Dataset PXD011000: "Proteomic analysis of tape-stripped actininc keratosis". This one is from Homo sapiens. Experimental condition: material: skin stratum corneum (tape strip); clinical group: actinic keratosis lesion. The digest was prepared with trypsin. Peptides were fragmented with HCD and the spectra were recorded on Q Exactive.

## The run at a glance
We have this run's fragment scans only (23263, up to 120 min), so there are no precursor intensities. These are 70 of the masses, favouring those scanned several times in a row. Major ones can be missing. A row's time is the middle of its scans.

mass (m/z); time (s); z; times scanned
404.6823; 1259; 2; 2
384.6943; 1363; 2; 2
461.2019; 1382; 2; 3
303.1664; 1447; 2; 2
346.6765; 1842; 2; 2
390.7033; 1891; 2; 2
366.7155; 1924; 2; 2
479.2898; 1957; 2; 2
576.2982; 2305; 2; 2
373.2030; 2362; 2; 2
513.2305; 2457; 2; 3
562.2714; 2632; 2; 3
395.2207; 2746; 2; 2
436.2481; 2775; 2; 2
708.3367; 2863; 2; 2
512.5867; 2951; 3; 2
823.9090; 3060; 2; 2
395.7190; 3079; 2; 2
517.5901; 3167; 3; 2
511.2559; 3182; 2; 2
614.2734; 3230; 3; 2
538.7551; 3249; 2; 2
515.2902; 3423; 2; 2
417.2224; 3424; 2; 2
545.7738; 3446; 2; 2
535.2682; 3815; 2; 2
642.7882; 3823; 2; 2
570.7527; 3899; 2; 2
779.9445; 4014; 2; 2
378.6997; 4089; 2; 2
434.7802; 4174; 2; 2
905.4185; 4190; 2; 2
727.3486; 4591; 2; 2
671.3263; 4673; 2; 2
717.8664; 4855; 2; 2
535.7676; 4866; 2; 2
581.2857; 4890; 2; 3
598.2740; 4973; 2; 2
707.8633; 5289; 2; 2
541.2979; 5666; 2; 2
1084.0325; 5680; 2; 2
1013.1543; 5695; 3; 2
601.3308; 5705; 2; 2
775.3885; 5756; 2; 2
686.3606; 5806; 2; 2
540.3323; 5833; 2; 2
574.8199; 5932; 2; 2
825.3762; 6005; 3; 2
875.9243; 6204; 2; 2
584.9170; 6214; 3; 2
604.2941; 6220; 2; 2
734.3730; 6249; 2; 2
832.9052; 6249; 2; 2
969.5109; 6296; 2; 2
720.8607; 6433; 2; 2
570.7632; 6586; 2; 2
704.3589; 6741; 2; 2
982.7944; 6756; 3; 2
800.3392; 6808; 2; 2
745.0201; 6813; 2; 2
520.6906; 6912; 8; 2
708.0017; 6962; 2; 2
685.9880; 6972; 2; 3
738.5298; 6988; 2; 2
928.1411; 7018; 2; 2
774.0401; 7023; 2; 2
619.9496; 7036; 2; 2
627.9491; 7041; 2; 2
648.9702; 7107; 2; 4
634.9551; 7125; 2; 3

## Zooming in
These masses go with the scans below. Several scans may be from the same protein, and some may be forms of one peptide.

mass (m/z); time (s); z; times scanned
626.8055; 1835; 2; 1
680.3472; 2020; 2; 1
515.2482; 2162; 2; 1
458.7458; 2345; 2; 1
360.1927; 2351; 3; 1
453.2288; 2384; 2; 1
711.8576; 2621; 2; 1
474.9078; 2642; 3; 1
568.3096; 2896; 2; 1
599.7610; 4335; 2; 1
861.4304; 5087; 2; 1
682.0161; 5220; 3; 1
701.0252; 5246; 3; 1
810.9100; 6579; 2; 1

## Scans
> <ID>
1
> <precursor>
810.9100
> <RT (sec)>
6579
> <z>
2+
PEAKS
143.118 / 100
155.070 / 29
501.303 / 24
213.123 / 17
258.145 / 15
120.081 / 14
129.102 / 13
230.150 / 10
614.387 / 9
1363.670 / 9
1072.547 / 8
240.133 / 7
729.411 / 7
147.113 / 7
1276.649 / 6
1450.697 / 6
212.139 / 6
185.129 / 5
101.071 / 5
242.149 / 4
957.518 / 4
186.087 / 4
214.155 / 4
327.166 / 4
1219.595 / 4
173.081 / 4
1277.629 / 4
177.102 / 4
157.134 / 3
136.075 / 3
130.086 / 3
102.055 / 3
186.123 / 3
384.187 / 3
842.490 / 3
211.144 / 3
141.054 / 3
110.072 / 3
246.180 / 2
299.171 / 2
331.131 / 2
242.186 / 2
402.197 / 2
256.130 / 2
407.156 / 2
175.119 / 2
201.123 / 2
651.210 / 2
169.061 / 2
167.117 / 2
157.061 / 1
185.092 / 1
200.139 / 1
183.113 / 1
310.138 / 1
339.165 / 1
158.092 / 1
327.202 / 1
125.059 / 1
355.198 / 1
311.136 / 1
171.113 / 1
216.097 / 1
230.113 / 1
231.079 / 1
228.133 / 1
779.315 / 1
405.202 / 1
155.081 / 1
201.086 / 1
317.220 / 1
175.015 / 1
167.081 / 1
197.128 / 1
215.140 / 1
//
Ions assigned: 147.113 is y_1; 246.180 is y_2; 317.220 is y_3; 501.303 is y_5; 614.387 is y_6; 729.411 is y_7; 842.490 is y_8; 957.518 is y_9; 1072.547 is y_10; 1276.649 is y_12; 1363.670 is y_13; 1450.697 is y_14; 171.113 is b_1; 258.145 is b_2; 402.197 is b_4; 779.315 is b_7; 129.102 is y_1-H2O; 130.086 is y_1-NH3; 240.133 is b_2-H2O; 327.166 is b_3-H2O; 384.187 is b_4-H2O; 143.118 is a_1; 230.150 is a_2; 167.081 is internal-PS-H2O; 185.092 is internal-PS; 211.144 is internal-LP; 256.130 is internal-PSA; 355.198 is internal-PSAV; 407.156 is internal-SGFD; 120.081 is imm F
Rank 1: [Carbamidomethyl]-LSSGFDDIDLPSAVK (85%); else something unlisted (15%)

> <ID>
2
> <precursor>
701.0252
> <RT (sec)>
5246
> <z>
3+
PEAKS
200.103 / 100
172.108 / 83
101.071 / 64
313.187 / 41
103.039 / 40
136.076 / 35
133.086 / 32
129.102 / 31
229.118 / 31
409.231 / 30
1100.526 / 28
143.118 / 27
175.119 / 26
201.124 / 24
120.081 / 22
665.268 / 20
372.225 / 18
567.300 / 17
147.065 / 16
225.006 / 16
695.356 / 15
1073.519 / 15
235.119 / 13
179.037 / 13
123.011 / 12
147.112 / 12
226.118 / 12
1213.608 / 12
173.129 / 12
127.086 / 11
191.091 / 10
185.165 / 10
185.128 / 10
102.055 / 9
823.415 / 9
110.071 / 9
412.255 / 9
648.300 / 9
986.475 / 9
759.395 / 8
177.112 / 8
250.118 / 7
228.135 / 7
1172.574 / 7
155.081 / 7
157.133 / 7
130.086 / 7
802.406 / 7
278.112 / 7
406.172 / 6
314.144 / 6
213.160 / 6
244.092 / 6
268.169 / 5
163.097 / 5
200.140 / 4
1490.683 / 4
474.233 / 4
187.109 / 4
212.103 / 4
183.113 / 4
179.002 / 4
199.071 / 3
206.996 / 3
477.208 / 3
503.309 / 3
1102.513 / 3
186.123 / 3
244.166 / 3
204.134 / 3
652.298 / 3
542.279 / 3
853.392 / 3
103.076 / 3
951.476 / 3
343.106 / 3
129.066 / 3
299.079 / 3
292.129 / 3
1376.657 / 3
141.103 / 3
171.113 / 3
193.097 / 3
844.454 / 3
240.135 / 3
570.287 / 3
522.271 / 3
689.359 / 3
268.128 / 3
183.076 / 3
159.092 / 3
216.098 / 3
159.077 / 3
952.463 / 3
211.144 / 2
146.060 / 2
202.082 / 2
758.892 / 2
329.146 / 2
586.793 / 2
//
Ions assigned: 175.119 is y_1; 409.231 is y_3; 567.300 is y_5; 695.356 is y_6; 823.415 is y_7; 986.475 is y_8; 1100.526 is y_9; 1213.608 is y_10; 1376.657 is y_11; 951.476 is y_16^2; 129.066 is b_1; 200.103 is b_2; 313.187 is b_3; 412.255 is b_4; 101.071 is a_1; 172.108 is a_2; 143.118 is internal-VA-CO; 157.133 is internal-AL-CO; 159.077 is internal-GT; 171.113 is internal-VA; 185.128 is internal-AL; 185.165 is internal-LV-CO; 200.140 is internal-IN-CO; 213.160 is internal-LV; 228.135 is internal-IN; 235.119 is internal-PH; 250.118 is internal-NY-CO; 278.112 is internal-NY; 292.129 is internal-YQ; 314.144 is internal-AQN; 406.172 is internal-QNY; 477.208 is internal-AQNY; 110.071 is imm H; 136.076 is imm Y
Rank 1: [Carbamidomethyl]-AALVAQNYINYQQGTPHR (85%); else something unlisted (15%)

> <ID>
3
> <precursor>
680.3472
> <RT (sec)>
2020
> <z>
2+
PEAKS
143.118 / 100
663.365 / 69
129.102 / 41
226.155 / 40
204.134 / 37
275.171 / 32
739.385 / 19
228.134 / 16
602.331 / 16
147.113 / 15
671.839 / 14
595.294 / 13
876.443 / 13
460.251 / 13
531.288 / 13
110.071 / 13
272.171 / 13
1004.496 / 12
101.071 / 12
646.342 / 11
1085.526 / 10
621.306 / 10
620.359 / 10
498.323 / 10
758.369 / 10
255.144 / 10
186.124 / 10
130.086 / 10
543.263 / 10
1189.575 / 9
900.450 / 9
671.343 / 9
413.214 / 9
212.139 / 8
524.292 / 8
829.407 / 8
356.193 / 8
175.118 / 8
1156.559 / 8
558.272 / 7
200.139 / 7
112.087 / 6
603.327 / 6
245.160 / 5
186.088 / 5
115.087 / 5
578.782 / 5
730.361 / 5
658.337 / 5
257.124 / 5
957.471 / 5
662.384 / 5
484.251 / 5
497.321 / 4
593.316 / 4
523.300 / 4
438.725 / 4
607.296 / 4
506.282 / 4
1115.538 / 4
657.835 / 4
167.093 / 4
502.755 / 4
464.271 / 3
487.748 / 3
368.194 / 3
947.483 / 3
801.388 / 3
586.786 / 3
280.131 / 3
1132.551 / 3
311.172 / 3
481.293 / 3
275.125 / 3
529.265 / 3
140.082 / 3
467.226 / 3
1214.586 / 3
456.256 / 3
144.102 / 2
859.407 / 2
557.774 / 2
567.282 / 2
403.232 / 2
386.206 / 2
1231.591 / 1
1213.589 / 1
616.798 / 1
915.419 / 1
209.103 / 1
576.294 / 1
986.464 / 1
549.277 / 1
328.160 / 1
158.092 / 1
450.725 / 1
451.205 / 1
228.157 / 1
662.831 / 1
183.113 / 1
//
Ions assigned: 147.113 is y_1; 204.134 is y_2; 275.171 is y_3; 403.232 is y_4; 460.251 is y_5; 531.288 is y_6; 602.331 is y_7; 739.385 is y_8; 876.443 is y_9; 438.725 is y_9^2; 947.483 is y_10; 1004.496 is y_11; 502.755 is y_11^2; 1132.551 is y_12; 1189.575 is y_13; 595.294 is y_13^2; 228.134 is b_2; 356.193 is b_3; 413.214 is b_4; 484.251 is b_5; 621.306 is b_6; 758.369 is b_7; 829.407 is b_8; 900.450 is b_9; 450.725 is b_9^2; 957.471 is b_10; 1085.526 is b_11; 543.263 is b_11^2; 1156.559 is b_12; 578.782 is b_12^2; 1213.589 is b_13; 607.296 is b_13^2; 129.102 is y_1-H2O; 130.086 is y_1-NH3; 186.124 is y_2-H2O; 386.206 is y_4-NH3; 859.407 is y_9-NH3; 1115.538 is y_12-NH3; 558.272 is y_12-NH3^2; 586.786 is y_13-NH3^2; 467.226 is b_5-NH3; 143.118 is a_1; 200.139 is a_2; 456.256 is a_5; 593.316 is a_6; 671.343 is precursor-H2O^2; 671.839 is precursor-NH3^2; 158.092 is internal-GQ-CO; 186.088 is internal-GQ; 209.103 is internal-AH; 257.124 is internal-QGA; 275.125 is internal-HH; 328.160 is internal-AAGQ; 101.071 is imm Q; 110.071 is imm H
Rank 1: [Carbamidomethyl]-LGQGAHHAAGQAGK (85%); else something unlisted (15%)

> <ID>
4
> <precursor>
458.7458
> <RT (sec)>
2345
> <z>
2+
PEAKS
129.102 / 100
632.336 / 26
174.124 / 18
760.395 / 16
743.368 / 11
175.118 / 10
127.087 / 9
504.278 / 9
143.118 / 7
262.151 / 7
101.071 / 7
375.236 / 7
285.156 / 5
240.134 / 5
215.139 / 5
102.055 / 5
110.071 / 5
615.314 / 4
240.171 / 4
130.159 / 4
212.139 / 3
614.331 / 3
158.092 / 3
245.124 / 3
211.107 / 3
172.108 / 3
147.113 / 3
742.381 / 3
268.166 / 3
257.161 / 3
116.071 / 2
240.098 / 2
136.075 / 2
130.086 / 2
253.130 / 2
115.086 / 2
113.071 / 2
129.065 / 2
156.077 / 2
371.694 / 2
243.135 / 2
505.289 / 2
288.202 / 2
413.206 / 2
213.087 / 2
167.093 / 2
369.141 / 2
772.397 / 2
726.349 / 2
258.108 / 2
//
Ions assigned: 175.118 is y_1; 262.151 is y_2; 375.236 is y_3; 504.278 is y_4; 632.336 is y_5; 285.156 is b_2; 158.092 is y_1-NH3; 245.124 is y_2-NH3; 614.331 is y_5-H2O; 615.314 is y_5-NH3; 143.118 is a_1; 257.161 is a_2; 101.071 is imm Q; 102.055 is imm E
Rank 1: [Carbamidomethyl]-LNQEISR (70%); else something unlisted (30%)

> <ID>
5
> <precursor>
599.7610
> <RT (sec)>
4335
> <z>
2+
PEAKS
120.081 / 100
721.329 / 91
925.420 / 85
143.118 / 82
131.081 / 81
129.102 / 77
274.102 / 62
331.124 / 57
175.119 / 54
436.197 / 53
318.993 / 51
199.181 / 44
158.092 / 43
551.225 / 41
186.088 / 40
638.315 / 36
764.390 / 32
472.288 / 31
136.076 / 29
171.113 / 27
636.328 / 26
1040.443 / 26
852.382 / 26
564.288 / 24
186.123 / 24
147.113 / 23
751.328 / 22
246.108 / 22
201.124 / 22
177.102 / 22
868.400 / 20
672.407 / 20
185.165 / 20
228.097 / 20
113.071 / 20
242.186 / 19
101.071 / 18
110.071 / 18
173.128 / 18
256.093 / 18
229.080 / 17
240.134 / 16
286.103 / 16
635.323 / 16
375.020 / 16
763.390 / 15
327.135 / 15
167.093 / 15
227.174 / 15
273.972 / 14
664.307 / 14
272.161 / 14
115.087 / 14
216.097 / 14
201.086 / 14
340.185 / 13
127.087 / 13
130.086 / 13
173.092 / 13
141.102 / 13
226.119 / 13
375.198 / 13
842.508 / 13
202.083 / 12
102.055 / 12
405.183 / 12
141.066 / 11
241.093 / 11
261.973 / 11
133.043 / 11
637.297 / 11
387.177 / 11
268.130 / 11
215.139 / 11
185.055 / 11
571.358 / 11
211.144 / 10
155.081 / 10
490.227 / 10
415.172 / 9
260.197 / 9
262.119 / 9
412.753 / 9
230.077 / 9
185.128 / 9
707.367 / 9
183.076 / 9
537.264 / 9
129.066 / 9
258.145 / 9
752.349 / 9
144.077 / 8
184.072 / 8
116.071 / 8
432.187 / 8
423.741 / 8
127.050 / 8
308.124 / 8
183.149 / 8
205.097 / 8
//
Ions assigned: 175.119 is y_1; 436.197 is y_3; 551.225 is y_4; 664.307 is y_5; 721.329 is y_6; 868.400 is y_7; 925.420 is y_8; 1040.443 is y_9; 274.102 is b_2; 331.124 is b_3; 158.092 is y_1-NH3; 256.093 is b_2-H2O; 131.081 is a_1; 246.108 is a_2; 262.119 is internal-GFG; 120.081 is imm F; 133.043 is imm C(cam)
Rank 1: [Carbamidomethyl]-TDGFGIDTC[Carbamidomethyl]R (85%); else something unlisted (15%)

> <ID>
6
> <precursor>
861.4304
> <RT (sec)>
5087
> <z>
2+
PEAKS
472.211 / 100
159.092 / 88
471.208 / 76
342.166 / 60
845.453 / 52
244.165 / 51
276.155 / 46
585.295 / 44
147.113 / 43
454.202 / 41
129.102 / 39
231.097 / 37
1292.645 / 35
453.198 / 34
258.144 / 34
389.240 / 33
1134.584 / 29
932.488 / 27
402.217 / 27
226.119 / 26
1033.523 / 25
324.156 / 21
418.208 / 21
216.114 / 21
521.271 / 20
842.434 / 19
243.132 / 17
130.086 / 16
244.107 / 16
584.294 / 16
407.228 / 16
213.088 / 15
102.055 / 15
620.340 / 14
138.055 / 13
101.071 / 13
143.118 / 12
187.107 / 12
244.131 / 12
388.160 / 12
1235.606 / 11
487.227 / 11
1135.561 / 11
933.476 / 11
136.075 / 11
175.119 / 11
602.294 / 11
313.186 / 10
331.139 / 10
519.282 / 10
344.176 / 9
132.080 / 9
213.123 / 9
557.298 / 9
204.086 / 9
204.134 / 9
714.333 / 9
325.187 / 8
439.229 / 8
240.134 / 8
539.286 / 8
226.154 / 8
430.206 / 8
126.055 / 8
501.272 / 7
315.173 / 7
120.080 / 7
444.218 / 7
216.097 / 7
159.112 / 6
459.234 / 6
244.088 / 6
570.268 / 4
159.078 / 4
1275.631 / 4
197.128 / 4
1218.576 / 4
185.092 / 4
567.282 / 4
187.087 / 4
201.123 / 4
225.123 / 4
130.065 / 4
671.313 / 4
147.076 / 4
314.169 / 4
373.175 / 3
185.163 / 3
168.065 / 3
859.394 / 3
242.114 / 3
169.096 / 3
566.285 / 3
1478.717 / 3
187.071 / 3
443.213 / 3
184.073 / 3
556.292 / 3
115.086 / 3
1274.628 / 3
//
Ions assigned: 147.113 is y_1; 244.165 is y_2; 407.228 is y_3; 521.271 is y_4; 620.340 is y_5; 845.453 is y_7; 932.488 is y_8; 1033.523 is y_9; 1134.584 is y_10; 1235.606 is y_11; 1292.645 is y_12; 187.107 is b_2; 244.131 is b_3; 430.206 is b_4; 487.227 is b_5; 1478.717 is b_14; 129.102 is y_1-H2O; 130.086 is y_1-NH3; 226.154 is y_2-H2O; 1218.576 is y_11-NH3; 1274.628 is y_12-H2O; 1275.631 is y_12-NH3; 169.096 is b_2-H2O; 226.119 is b_3-H2O; 570.268 is b_6-H2O; 671.313 is b_7-H2O; 859.394 is b_9-H2O; 159.112 is a_2; 459.234 is a_5; 325.187 is internal-PQV; 331.139 is internal-SGW; 388.160 is internal-SGWG; 439.229 is internal-PQVN; 602.294 is internal-PQVNY; 101.071 is imm Q; 136.075 is imm Y; 159.092 is imm W
Rank 1: VSGWGTTTSPQVNYPK (99%)

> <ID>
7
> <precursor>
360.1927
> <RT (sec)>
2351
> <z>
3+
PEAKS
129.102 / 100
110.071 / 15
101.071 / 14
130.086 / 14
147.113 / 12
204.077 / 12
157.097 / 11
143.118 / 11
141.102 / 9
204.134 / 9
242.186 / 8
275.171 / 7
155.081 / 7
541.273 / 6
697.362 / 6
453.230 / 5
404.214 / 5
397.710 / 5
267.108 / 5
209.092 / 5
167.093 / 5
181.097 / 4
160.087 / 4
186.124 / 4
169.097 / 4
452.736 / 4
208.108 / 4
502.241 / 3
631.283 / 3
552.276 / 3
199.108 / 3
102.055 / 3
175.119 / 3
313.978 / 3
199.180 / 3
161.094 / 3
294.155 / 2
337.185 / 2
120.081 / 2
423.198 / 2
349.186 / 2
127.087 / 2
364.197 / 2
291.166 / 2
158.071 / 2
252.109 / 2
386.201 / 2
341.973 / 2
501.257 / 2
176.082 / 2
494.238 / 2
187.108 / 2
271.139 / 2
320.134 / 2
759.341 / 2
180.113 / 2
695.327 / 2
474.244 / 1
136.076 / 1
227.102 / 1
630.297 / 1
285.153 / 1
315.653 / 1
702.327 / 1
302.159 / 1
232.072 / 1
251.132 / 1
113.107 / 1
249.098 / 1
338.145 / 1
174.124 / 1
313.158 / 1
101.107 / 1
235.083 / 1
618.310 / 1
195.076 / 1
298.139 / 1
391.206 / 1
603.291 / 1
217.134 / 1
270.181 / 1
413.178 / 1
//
Ions assigned: 147.113 is y_1; 204.134 is y_2; 275.171 is y_3; 404.214 is y_4; 541.273 is y_5; 271.139 is y_5^2; 697.362 is y_7; 349.186 is y_7^2; 397.710 is y_8^2; 157.097 is b_2; 285.153 is b_3; 130.086 is y_1-NH3; 186.124 is y_2-H2O; 187.108 is y_2-NH3; 386.201 is y_4-H2O; 452.736 is y_9-H2O^2; 453.230 is y_9-NH3^2; 364.197 is b_4-H2O; 129.102 is a_2; 127.087 is internal-PG-CO; 155.081 is internal-PG; 249.098 is internal-HE-H2O; 267.108 is internal-HE; 294.155 is internal-GVH; 320.134 is internal-HEA-H2O; 338.145 is internal-HEA; 391.206 is internal-PGVH; 423.198 is internal-GVHE; 101.071 is imm Q; 101.107 is imm K; 102.055 is imm E; 110.071 is imm H
Rank 1: GVQPGVHEAGK (99%)

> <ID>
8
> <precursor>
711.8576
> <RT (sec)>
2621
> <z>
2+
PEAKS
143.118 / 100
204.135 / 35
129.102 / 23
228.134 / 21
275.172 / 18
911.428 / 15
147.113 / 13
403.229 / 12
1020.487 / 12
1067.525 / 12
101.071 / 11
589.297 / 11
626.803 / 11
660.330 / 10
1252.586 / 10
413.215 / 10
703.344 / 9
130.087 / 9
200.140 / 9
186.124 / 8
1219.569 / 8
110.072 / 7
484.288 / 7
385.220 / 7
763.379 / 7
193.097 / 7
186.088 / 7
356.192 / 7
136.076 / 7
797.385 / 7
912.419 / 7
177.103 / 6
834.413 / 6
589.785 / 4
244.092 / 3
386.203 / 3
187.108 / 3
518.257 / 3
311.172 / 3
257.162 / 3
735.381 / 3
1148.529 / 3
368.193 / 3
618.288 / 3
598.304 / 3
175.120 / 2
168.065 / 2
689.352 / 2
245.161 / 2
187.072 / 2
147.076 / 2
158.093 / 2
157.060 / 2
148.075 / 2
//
Ions assigned: 147.113 is y_1; 204.135 is y_2; 275.172 is y_3; 403.229 is y_4; 518.257 is y_5; 589.297 is y_6; 660.330 is y_7; 797.385 is y_8; 911.428 is y_9; 1067.525 is y_11; 598.304 is y_12^2; 1252.586 is y_13; 626.803 is y_13^2; 228.134 is b_2; 356.192 is b_3; 413.215 is b_4; 763.379 is b_7; 834.413 is b_8; 1020.487 is b_10; 1148.529 is b_11; 1219.569 is b_12; 129.102 is y_1-H2O; 130.087 is y_1-NH3; 186.124 is y_2-H2O; 187.108 is y_2-NH3; 257.162 is y_3-H2O; 385.220 is y_4-H2O; 386.203 is y_4-NH3; 589.785 is y_12-NH3^2; 618.288 is y_13-NH3^2; 143.118 is a_1; 200.140 is a_2; 703.344 is precursor-NH3^2; 158.093 is internal-GQ-CO; 186.088 is internal-GQ; 187.072 is internal-AD; 244.092 is internal-DQ; 101.071 is imm Q; 110.072 is imm H
Rank 1: [Carbamidomethyl]-LGQGVNHAADQAGK (90%)

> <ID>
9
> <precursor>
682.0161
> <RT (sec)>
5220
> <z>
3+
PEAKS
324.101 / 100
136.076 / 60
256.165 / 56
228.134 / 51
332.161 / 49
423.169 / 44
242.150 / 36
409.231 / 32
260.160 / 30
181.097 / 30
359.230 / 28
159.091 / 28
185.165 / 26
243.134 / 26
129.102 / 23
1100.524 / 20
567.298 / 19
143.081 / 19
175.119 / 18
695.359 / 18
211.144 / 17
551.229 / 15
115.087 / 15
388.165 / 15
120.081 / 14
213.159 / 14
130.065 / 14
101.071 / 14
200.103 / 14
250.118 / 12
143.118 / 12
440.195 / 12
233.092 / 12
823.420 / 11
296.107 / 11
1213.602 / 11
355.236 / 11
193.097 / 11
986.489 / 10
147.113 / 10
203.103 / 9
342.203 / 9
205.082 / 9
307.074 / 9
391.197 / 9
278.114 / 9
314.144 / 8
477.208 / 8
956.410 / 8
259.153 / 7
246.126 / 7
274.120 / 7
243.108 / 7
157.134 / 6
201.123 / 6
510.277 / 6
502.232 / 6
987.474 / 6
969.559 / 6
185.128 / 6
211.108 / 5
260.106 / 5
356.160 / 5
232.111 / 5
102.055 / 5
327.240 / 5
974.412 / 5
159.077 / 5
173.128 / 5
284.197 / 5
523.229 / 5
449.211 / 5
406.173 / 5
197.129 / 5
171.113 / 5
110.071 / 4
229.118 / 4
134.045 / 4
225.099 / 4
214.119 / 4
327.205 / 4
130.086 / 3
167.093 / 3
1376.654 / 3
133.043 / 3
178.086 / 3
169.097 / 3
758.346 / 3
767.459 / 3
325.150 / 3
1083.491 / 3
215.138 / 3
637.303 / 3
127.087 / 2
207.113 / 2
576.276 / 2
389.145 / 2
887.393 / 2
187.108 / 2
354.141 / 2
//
Compared with scan 2, this peptide measures about 57.03 Da lighter. Recurring here: that scan's y_3, y_5, y_6, y_7, y_8, y_9, y_10 and y_11. Shifted by that mass: scan 2's b_2 to 143.081, b_3 to 256.165, b_4 to 355.236.
Ions assigned: 175.119 is y_1; 409.231 is y_3; 510.277 is y_4; 567.298 is y_5; 695.359 is y_6; 823.420 is y_7; 986.489 is y_8; 1100.524 is y_9; 1213.602 is y_10; 1376.654 is y_11; 143.081 is b_2; 256.165 is b_3; 355.236 is b_4; 1083.491 is y_9-NH3; 115.087 is a_2; 327.240 is a_4; 284.197 is internal-ALV; 314.144 is internal-AQN; 391.197 is internal-NYI; 406.173 is internal-QNY; 477.208 is internal-AQNY; 101.071 is imm Q; 110.071 is imm H; 136.076 is imm Y
Rank 1: AALVAQNYINYQQGTPHR (99%)

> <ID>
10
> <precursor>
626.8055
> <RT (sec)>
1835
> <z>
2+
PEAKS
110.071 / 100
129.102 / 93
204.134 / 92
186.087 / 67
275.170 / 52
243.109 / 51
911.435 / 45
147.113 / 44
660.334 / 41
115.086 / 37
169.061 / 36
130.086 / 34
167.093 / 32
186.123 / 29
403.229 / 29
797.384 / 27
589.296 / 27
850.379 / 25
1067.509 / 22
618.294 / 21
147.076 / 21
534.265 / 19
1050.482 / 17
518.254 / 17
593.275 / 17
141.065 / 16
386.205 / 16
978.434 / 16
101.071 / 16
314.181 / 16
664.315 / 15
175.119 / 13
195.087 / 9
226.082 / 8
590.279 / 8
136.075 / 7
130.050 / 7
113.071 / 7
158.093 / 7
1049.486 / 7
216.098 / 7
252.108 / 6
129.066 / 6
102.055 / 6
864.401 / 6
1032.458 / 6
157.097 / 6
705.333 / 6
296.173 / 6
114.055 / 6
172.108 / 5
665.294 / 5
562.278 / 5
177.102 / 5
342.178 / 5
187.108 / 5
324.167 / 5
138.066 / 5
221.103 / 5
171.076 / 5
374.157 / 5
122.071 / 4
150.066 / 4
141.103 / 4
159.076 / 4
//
Relative to scan 8, this peptide measures about 170.10 Da lighter. Shared peaks include scan 8's y_3, y_4, y_5, y_6, y_7, y_8, y_9 and y_11. Shifted by that mass: that scan's b_3 to 186.087 (b_2 here), b_4 to 243.109 (b_3 here), b_7 to 593.275 (b_6 here), b_8 to 664.315 (b_7 here), b_10 to 850.379 (b_9 here).
Ions assigned: 147.113 is y_1; 204.134 is y_2; 275.170 is y_3; 403.229 is y_4; 518.254 is y_5; 589.296 is y_6; 660.334 is y_7; 797.384 is y_8; 911.435 is y_9; 1067.509 is y_11; 534.265 is y_11^2; 186.087 is b_2; 243.109 is b_3; 342.178 is b_4; 593.275 is b_6; 664.315 is b_7; 850.379 is b_9; 978.434 is b_10; 1049.486 is b_11; 129.102 is y_1-H2O; 130.086 is y_1-NH3; 186.123 is y_2-H2O; 187.108 is y_2-NH3; 386.205 is y_4-NH3; 1050.482 is y_11-NH3; 169.061 is b_2-NH3; 226.082 is b_3-NH3; 324.167 is b_4-H2O; 1032.458 is b_11-NH3; 158.093 is a_2; 314.181 is a_4; 618.294 is precursor-NH3^2; 129.066 is internal-AG; 157.097 is internal-GV; 252.108 is internal-NH; 101.071 is imm Q; 110.071 is imm H
Rank 1: GQGVNHAADQAGK (99%)

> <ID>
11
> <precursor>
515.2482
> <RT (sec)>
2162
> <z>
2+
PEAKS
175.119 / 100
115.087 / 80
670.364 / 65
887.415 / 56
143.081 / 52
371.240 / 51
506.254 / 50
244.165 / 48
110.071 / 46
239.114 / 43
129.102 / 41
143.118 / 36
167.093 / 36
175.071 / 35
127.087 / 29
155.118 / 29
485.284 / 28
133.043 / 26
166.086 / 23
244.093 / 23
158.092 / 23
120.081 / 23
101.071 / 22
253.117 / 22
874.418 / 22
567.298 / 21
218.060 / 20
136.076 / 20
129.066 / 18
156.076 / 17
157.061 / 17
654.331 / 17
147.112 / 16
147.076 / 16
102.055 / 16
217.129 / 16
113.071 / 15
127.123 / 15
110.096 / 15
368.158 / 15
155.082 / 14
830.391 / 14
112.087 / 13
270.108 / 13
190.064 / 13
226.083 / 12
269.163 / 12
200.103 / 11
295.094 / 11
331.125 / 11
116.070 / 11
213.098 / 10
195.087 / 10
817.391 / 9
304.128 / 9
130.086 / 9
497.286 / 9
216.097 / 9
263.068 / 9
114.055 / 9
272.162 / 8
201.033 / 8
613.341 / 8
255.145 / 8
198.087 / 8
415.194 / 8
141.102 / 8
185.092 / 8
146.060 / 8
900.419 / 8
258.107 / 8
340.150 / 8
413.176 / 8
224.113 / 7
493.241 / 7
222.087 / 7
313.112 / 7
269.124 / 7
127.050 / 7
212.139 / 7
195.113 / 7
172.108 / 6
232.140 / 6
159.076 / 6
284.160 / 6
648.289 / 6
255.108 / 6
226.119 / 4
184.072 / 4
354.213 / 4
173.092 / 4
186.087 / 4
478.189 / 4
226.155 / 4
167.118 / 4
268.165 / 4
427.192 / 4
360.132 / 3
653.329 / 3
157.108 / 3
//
Ions assigned: 175.119 is y_1; 371.240 is y_3; 485.284 is y_4; 613.341 is y_5; 670.364 is y_6; 830.391 is y_7; 887.415 is y_8; 143.081 is b_2; 200.103 is b_3; 360.132 is b_4; 157.108 is y_1-H2O; 158.092 is y_1-NH3; 354.213 is y_3-NH3; 115.087 is a_2; 172.108 is a_3; 101.071 is imm Q; 112.087 is imm R-NH3; 133.043 is imm C(cam)
Rank 1: AAGC[Carbamidomethyl]GQNPVR (99%)

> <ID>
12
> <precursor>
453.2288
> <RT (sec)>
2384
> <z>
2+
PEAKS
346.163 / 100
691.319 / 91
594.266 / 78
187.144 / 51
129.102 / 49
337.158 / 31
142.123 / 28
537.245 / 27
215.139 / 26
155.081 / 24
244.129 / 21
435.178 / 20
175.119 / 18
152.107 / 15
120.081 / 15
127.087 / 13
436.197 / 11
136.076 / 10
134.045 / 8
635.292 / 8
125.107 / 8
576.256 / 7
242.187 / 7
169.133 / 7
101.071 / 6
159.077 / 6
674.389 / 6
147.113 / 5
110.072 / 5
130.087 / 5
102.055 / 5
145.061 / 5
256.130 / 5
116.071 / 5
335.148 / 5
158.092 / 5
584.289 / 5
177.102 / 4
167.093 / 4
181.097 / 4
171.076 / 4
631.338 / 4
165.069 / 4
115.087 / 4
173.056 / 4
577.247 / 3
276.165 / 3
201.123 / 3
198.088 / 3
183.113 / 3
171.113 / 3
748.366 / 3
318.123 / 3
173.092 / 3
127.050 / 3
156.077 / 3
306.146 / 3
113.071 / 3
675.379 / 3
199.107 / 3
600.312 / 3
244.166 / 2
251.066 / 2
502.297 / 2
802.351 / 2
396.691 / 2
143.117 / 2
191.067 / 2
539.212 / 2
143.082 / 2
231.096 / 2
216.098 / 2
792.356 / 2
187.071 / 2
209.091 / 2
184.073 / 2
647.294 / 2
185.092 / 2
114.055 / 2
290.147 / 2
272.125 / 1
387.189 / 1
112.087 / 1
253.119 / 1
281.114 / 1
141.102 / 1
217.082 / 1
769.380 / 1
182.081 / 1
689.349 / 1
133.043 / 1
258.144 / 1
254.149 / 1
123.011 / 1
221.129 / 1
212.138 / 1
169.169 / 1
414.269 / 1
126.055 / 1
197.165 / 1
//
Ions assigned: 175.119 is y_1; 335.148 is y_2; 436.197 is y_3; 537.245 is y_4; 594.266 is y_5; 691.319 is y_6; 346.163 is y_6^2; 396.691 is y_7^2; 215.139 is b_2; 158.092 is y_1-NH3; 318.123 is y_2-NH3; 576.256 is y_5-H2O; 337.158 is y_6-H2O^2; 187.144 is a_2; 127.087 is internal-PG-CO; 155.081 is internal-PG; 159.077 is internal-GT; 171.113 is internal-TP-CO; 181.097 is internal-TP-H2O; 199.107 is internal-TP; 256.130 is internal-TPG; 112.087 is imm R-NH3; 133.043 is imm C(cam)
Rank 1: LTPGTTC[Carbamidomethyl]R (99%)

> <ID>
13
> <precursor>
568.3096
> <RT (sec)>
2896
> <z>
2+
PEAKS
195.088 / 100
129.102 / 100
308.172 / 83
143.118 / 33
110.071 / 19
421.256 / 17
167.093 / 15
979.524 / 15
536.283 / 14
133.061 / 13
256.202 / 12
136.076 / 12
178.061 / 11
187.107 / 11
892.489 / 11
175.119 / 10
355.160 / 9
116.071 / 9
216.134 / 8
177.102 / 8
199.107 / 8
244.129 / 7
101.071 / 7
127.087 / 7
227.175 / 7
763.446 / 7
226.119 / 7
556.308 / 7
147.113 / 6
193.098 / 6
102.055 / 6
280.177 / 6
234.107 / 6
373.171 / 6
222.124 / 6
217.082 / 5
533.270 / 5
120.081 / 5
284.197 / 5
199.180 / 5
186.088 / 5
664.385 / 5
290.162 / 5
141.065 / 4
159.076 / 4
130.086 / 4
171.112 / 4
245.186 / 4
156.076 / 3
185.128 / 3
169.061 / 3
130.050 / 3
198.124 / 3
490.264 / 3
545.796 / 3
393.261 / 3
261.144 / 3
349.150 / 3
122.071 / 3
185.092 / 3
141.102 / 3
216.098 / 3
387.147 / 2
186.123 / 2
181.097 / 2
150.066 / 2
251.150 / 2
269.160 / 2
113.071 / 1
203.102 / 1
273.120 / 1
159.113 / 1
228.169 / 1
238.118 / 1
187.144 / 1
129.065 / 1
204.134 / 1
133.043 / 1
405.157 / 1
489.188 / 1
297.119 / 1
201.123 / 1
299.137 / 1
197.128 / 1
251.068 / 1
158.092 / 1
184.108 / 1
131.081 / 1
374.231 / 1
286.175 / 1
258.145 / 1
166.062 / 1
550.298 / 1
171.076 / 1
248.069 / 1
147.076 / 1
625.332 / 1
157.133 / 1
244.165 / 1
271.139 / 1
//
Ions assigned: 175.119 is y_1; 536.283 is y_4; 664.385 is y_5; 763.446 is y_6; 892.489 is y_7; 979.524 is y_8; 490.264 is y_8^2; 244.129 is b_2; 373.171 is b_3; 158.092 is y_1-NH3; 226.119 is b_2-H2O; 355.160 is b_3-H2O; 129.102 is a_1; 216.134 is a_2; 102.055 is imm E; 136.076 is imm Y
Rank 1: [Carbamidomethyl]-VSEVKPTYR (75%); else something unlisted (25%)

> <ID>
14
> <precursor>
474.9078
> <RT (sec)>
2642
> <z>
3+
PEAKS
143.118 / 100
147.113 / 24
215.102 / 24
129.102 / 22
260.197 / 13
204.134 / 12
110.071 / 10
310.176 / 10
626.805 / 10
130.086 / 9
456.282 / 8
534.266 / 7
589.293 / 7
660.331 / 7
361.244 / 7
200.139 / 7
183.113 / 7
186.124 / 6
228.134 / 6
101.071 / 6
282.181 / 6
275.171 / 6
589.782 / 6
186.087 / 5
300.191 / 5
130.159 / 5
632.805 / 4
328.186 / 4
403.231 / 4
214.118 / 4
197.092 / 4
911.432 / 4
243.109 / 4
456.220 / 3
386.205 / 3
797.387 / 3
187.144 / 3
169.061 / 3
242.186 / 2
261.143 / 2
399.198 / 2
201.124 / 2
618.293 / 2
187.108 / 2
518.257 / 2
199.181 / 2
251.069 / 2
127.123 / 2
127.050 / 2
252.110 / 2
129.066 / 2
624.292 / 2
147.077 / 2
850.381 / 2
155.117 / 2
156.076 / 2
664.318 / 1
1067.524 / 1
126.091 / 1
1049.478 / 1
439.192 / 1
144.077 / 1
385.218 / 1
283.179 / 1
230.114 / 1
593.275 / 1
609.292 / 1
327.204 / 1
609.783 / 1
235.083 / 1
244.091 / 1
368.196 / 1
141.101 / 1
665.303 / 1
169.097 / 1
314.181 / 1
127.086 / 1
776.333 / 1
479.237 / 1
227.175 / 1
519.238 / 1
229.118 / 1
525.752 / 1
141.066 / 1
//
The same neutral mass as scan 8, at another charge and at about the same time. Recurring here: scan 8's y_4, y_5, y_6, y_7, y_8, y_9, y_11 and y_13^2.
Ions assigned: 147.113 is y_1; 204.134 is y_2; 275.171 is y_3; 403.231 is y_4; 518.257 is y_5; 589.293 is y_6; 660.331 is y_7; 797.387 is y_8; 399.198 is y_8^2; 911.432 is y_9; 456.220 is y_9^2; 1067.524 is y_11; 534.266 is y_11^2; 626.805 is y_13^2; 228.134 is b_2; 129.102 is y_1-H2O; 130.086 is y_1-NH3; 186.124 is y_2-H2O; 187.108 is y_2-NH3; 385.218 is y_4-H2O; 386.205 is y_4-NH3; 525.752 is y_11-NH3^2; 589.782 is y_12-NH3^2; 618.293 is y_13-NH3^2; 143.118 is a_1; 200.139 is a_2; 129.066 is internal-AG; 186.087 is internal-GQ; 214.118 is internal-VN; 243.109 is internal-GQG; 244.091 is internal-DQ; 252.110 is internal-NH; 101.071 is imm Q; 110.071 is imm H
Rank 1: [Carbamidomethyl]-LGQGVNHAADQAGK (85%); else something unlisted (15%)

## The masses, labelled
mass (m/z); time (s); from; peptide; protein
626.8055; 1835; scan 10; GQGVNHAADQAGK; SBSN
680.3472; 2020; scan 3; [Carbamidomethyl]-LGQGAHHAAGQAGK; SBSN
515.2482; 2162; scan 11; AAGC[Carbamidomethyl]GQNPVR; ACAT2
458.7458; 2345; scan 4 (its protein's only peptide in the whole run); [Carbamidomethyl]-LNQEISR (uncertain); KCNH4, if the peptide is right (rests on one peptide)
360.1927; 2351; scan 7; GVQPGVHEAGK; SBSN
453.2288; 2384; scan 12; LTPGTTC[Carbamidomethyl]R; KLK13
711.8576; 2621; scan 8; [Carbamidomethyl]-LGQGVNHAADQAGK; SBSN
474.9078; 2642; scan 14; [Carbamidomethyl]-LGQGVNHAADQAGK; SBSN
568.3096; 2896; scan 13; [Carbamidomethyl]-VSEVKPTYR (uncertain); PURA, if the peptide is right
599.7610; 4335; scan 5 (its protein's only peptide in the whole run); [Carbamidomethyl]-TDGFGIDTC[Carbamidomethyl]R; CAPNS1 (rests on one peptide)
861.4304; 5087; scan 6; VSGWGTTTSPQVNYPK; KLK13
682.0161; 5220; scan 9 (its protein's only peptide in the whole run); AALVAQNYINYQQGTPHR; LXN (rests on one peptide)
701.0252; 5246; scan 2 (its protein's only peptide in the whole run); [Carbamidomethyl]-AALVAQNYINYQQGTPHR; LXN (rests on one peptide)
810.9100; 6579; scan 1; [Carbamidomethyl]-LSSGFDDIDLPSAVK; PKP3

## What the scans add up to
- Scans 3, 7, 8, 10 and 14: 4 peptides of Suprabasin (SBSN, Q6UWP8). These scans cover residues 443-453, 494-507 and 512-525 of its 590 residues.
- Scans 6 and 12: 2 peptides of Kallikrein-13 (KLK13, Q9UKR3). These scans cover residues 151-174 of its 277 residues.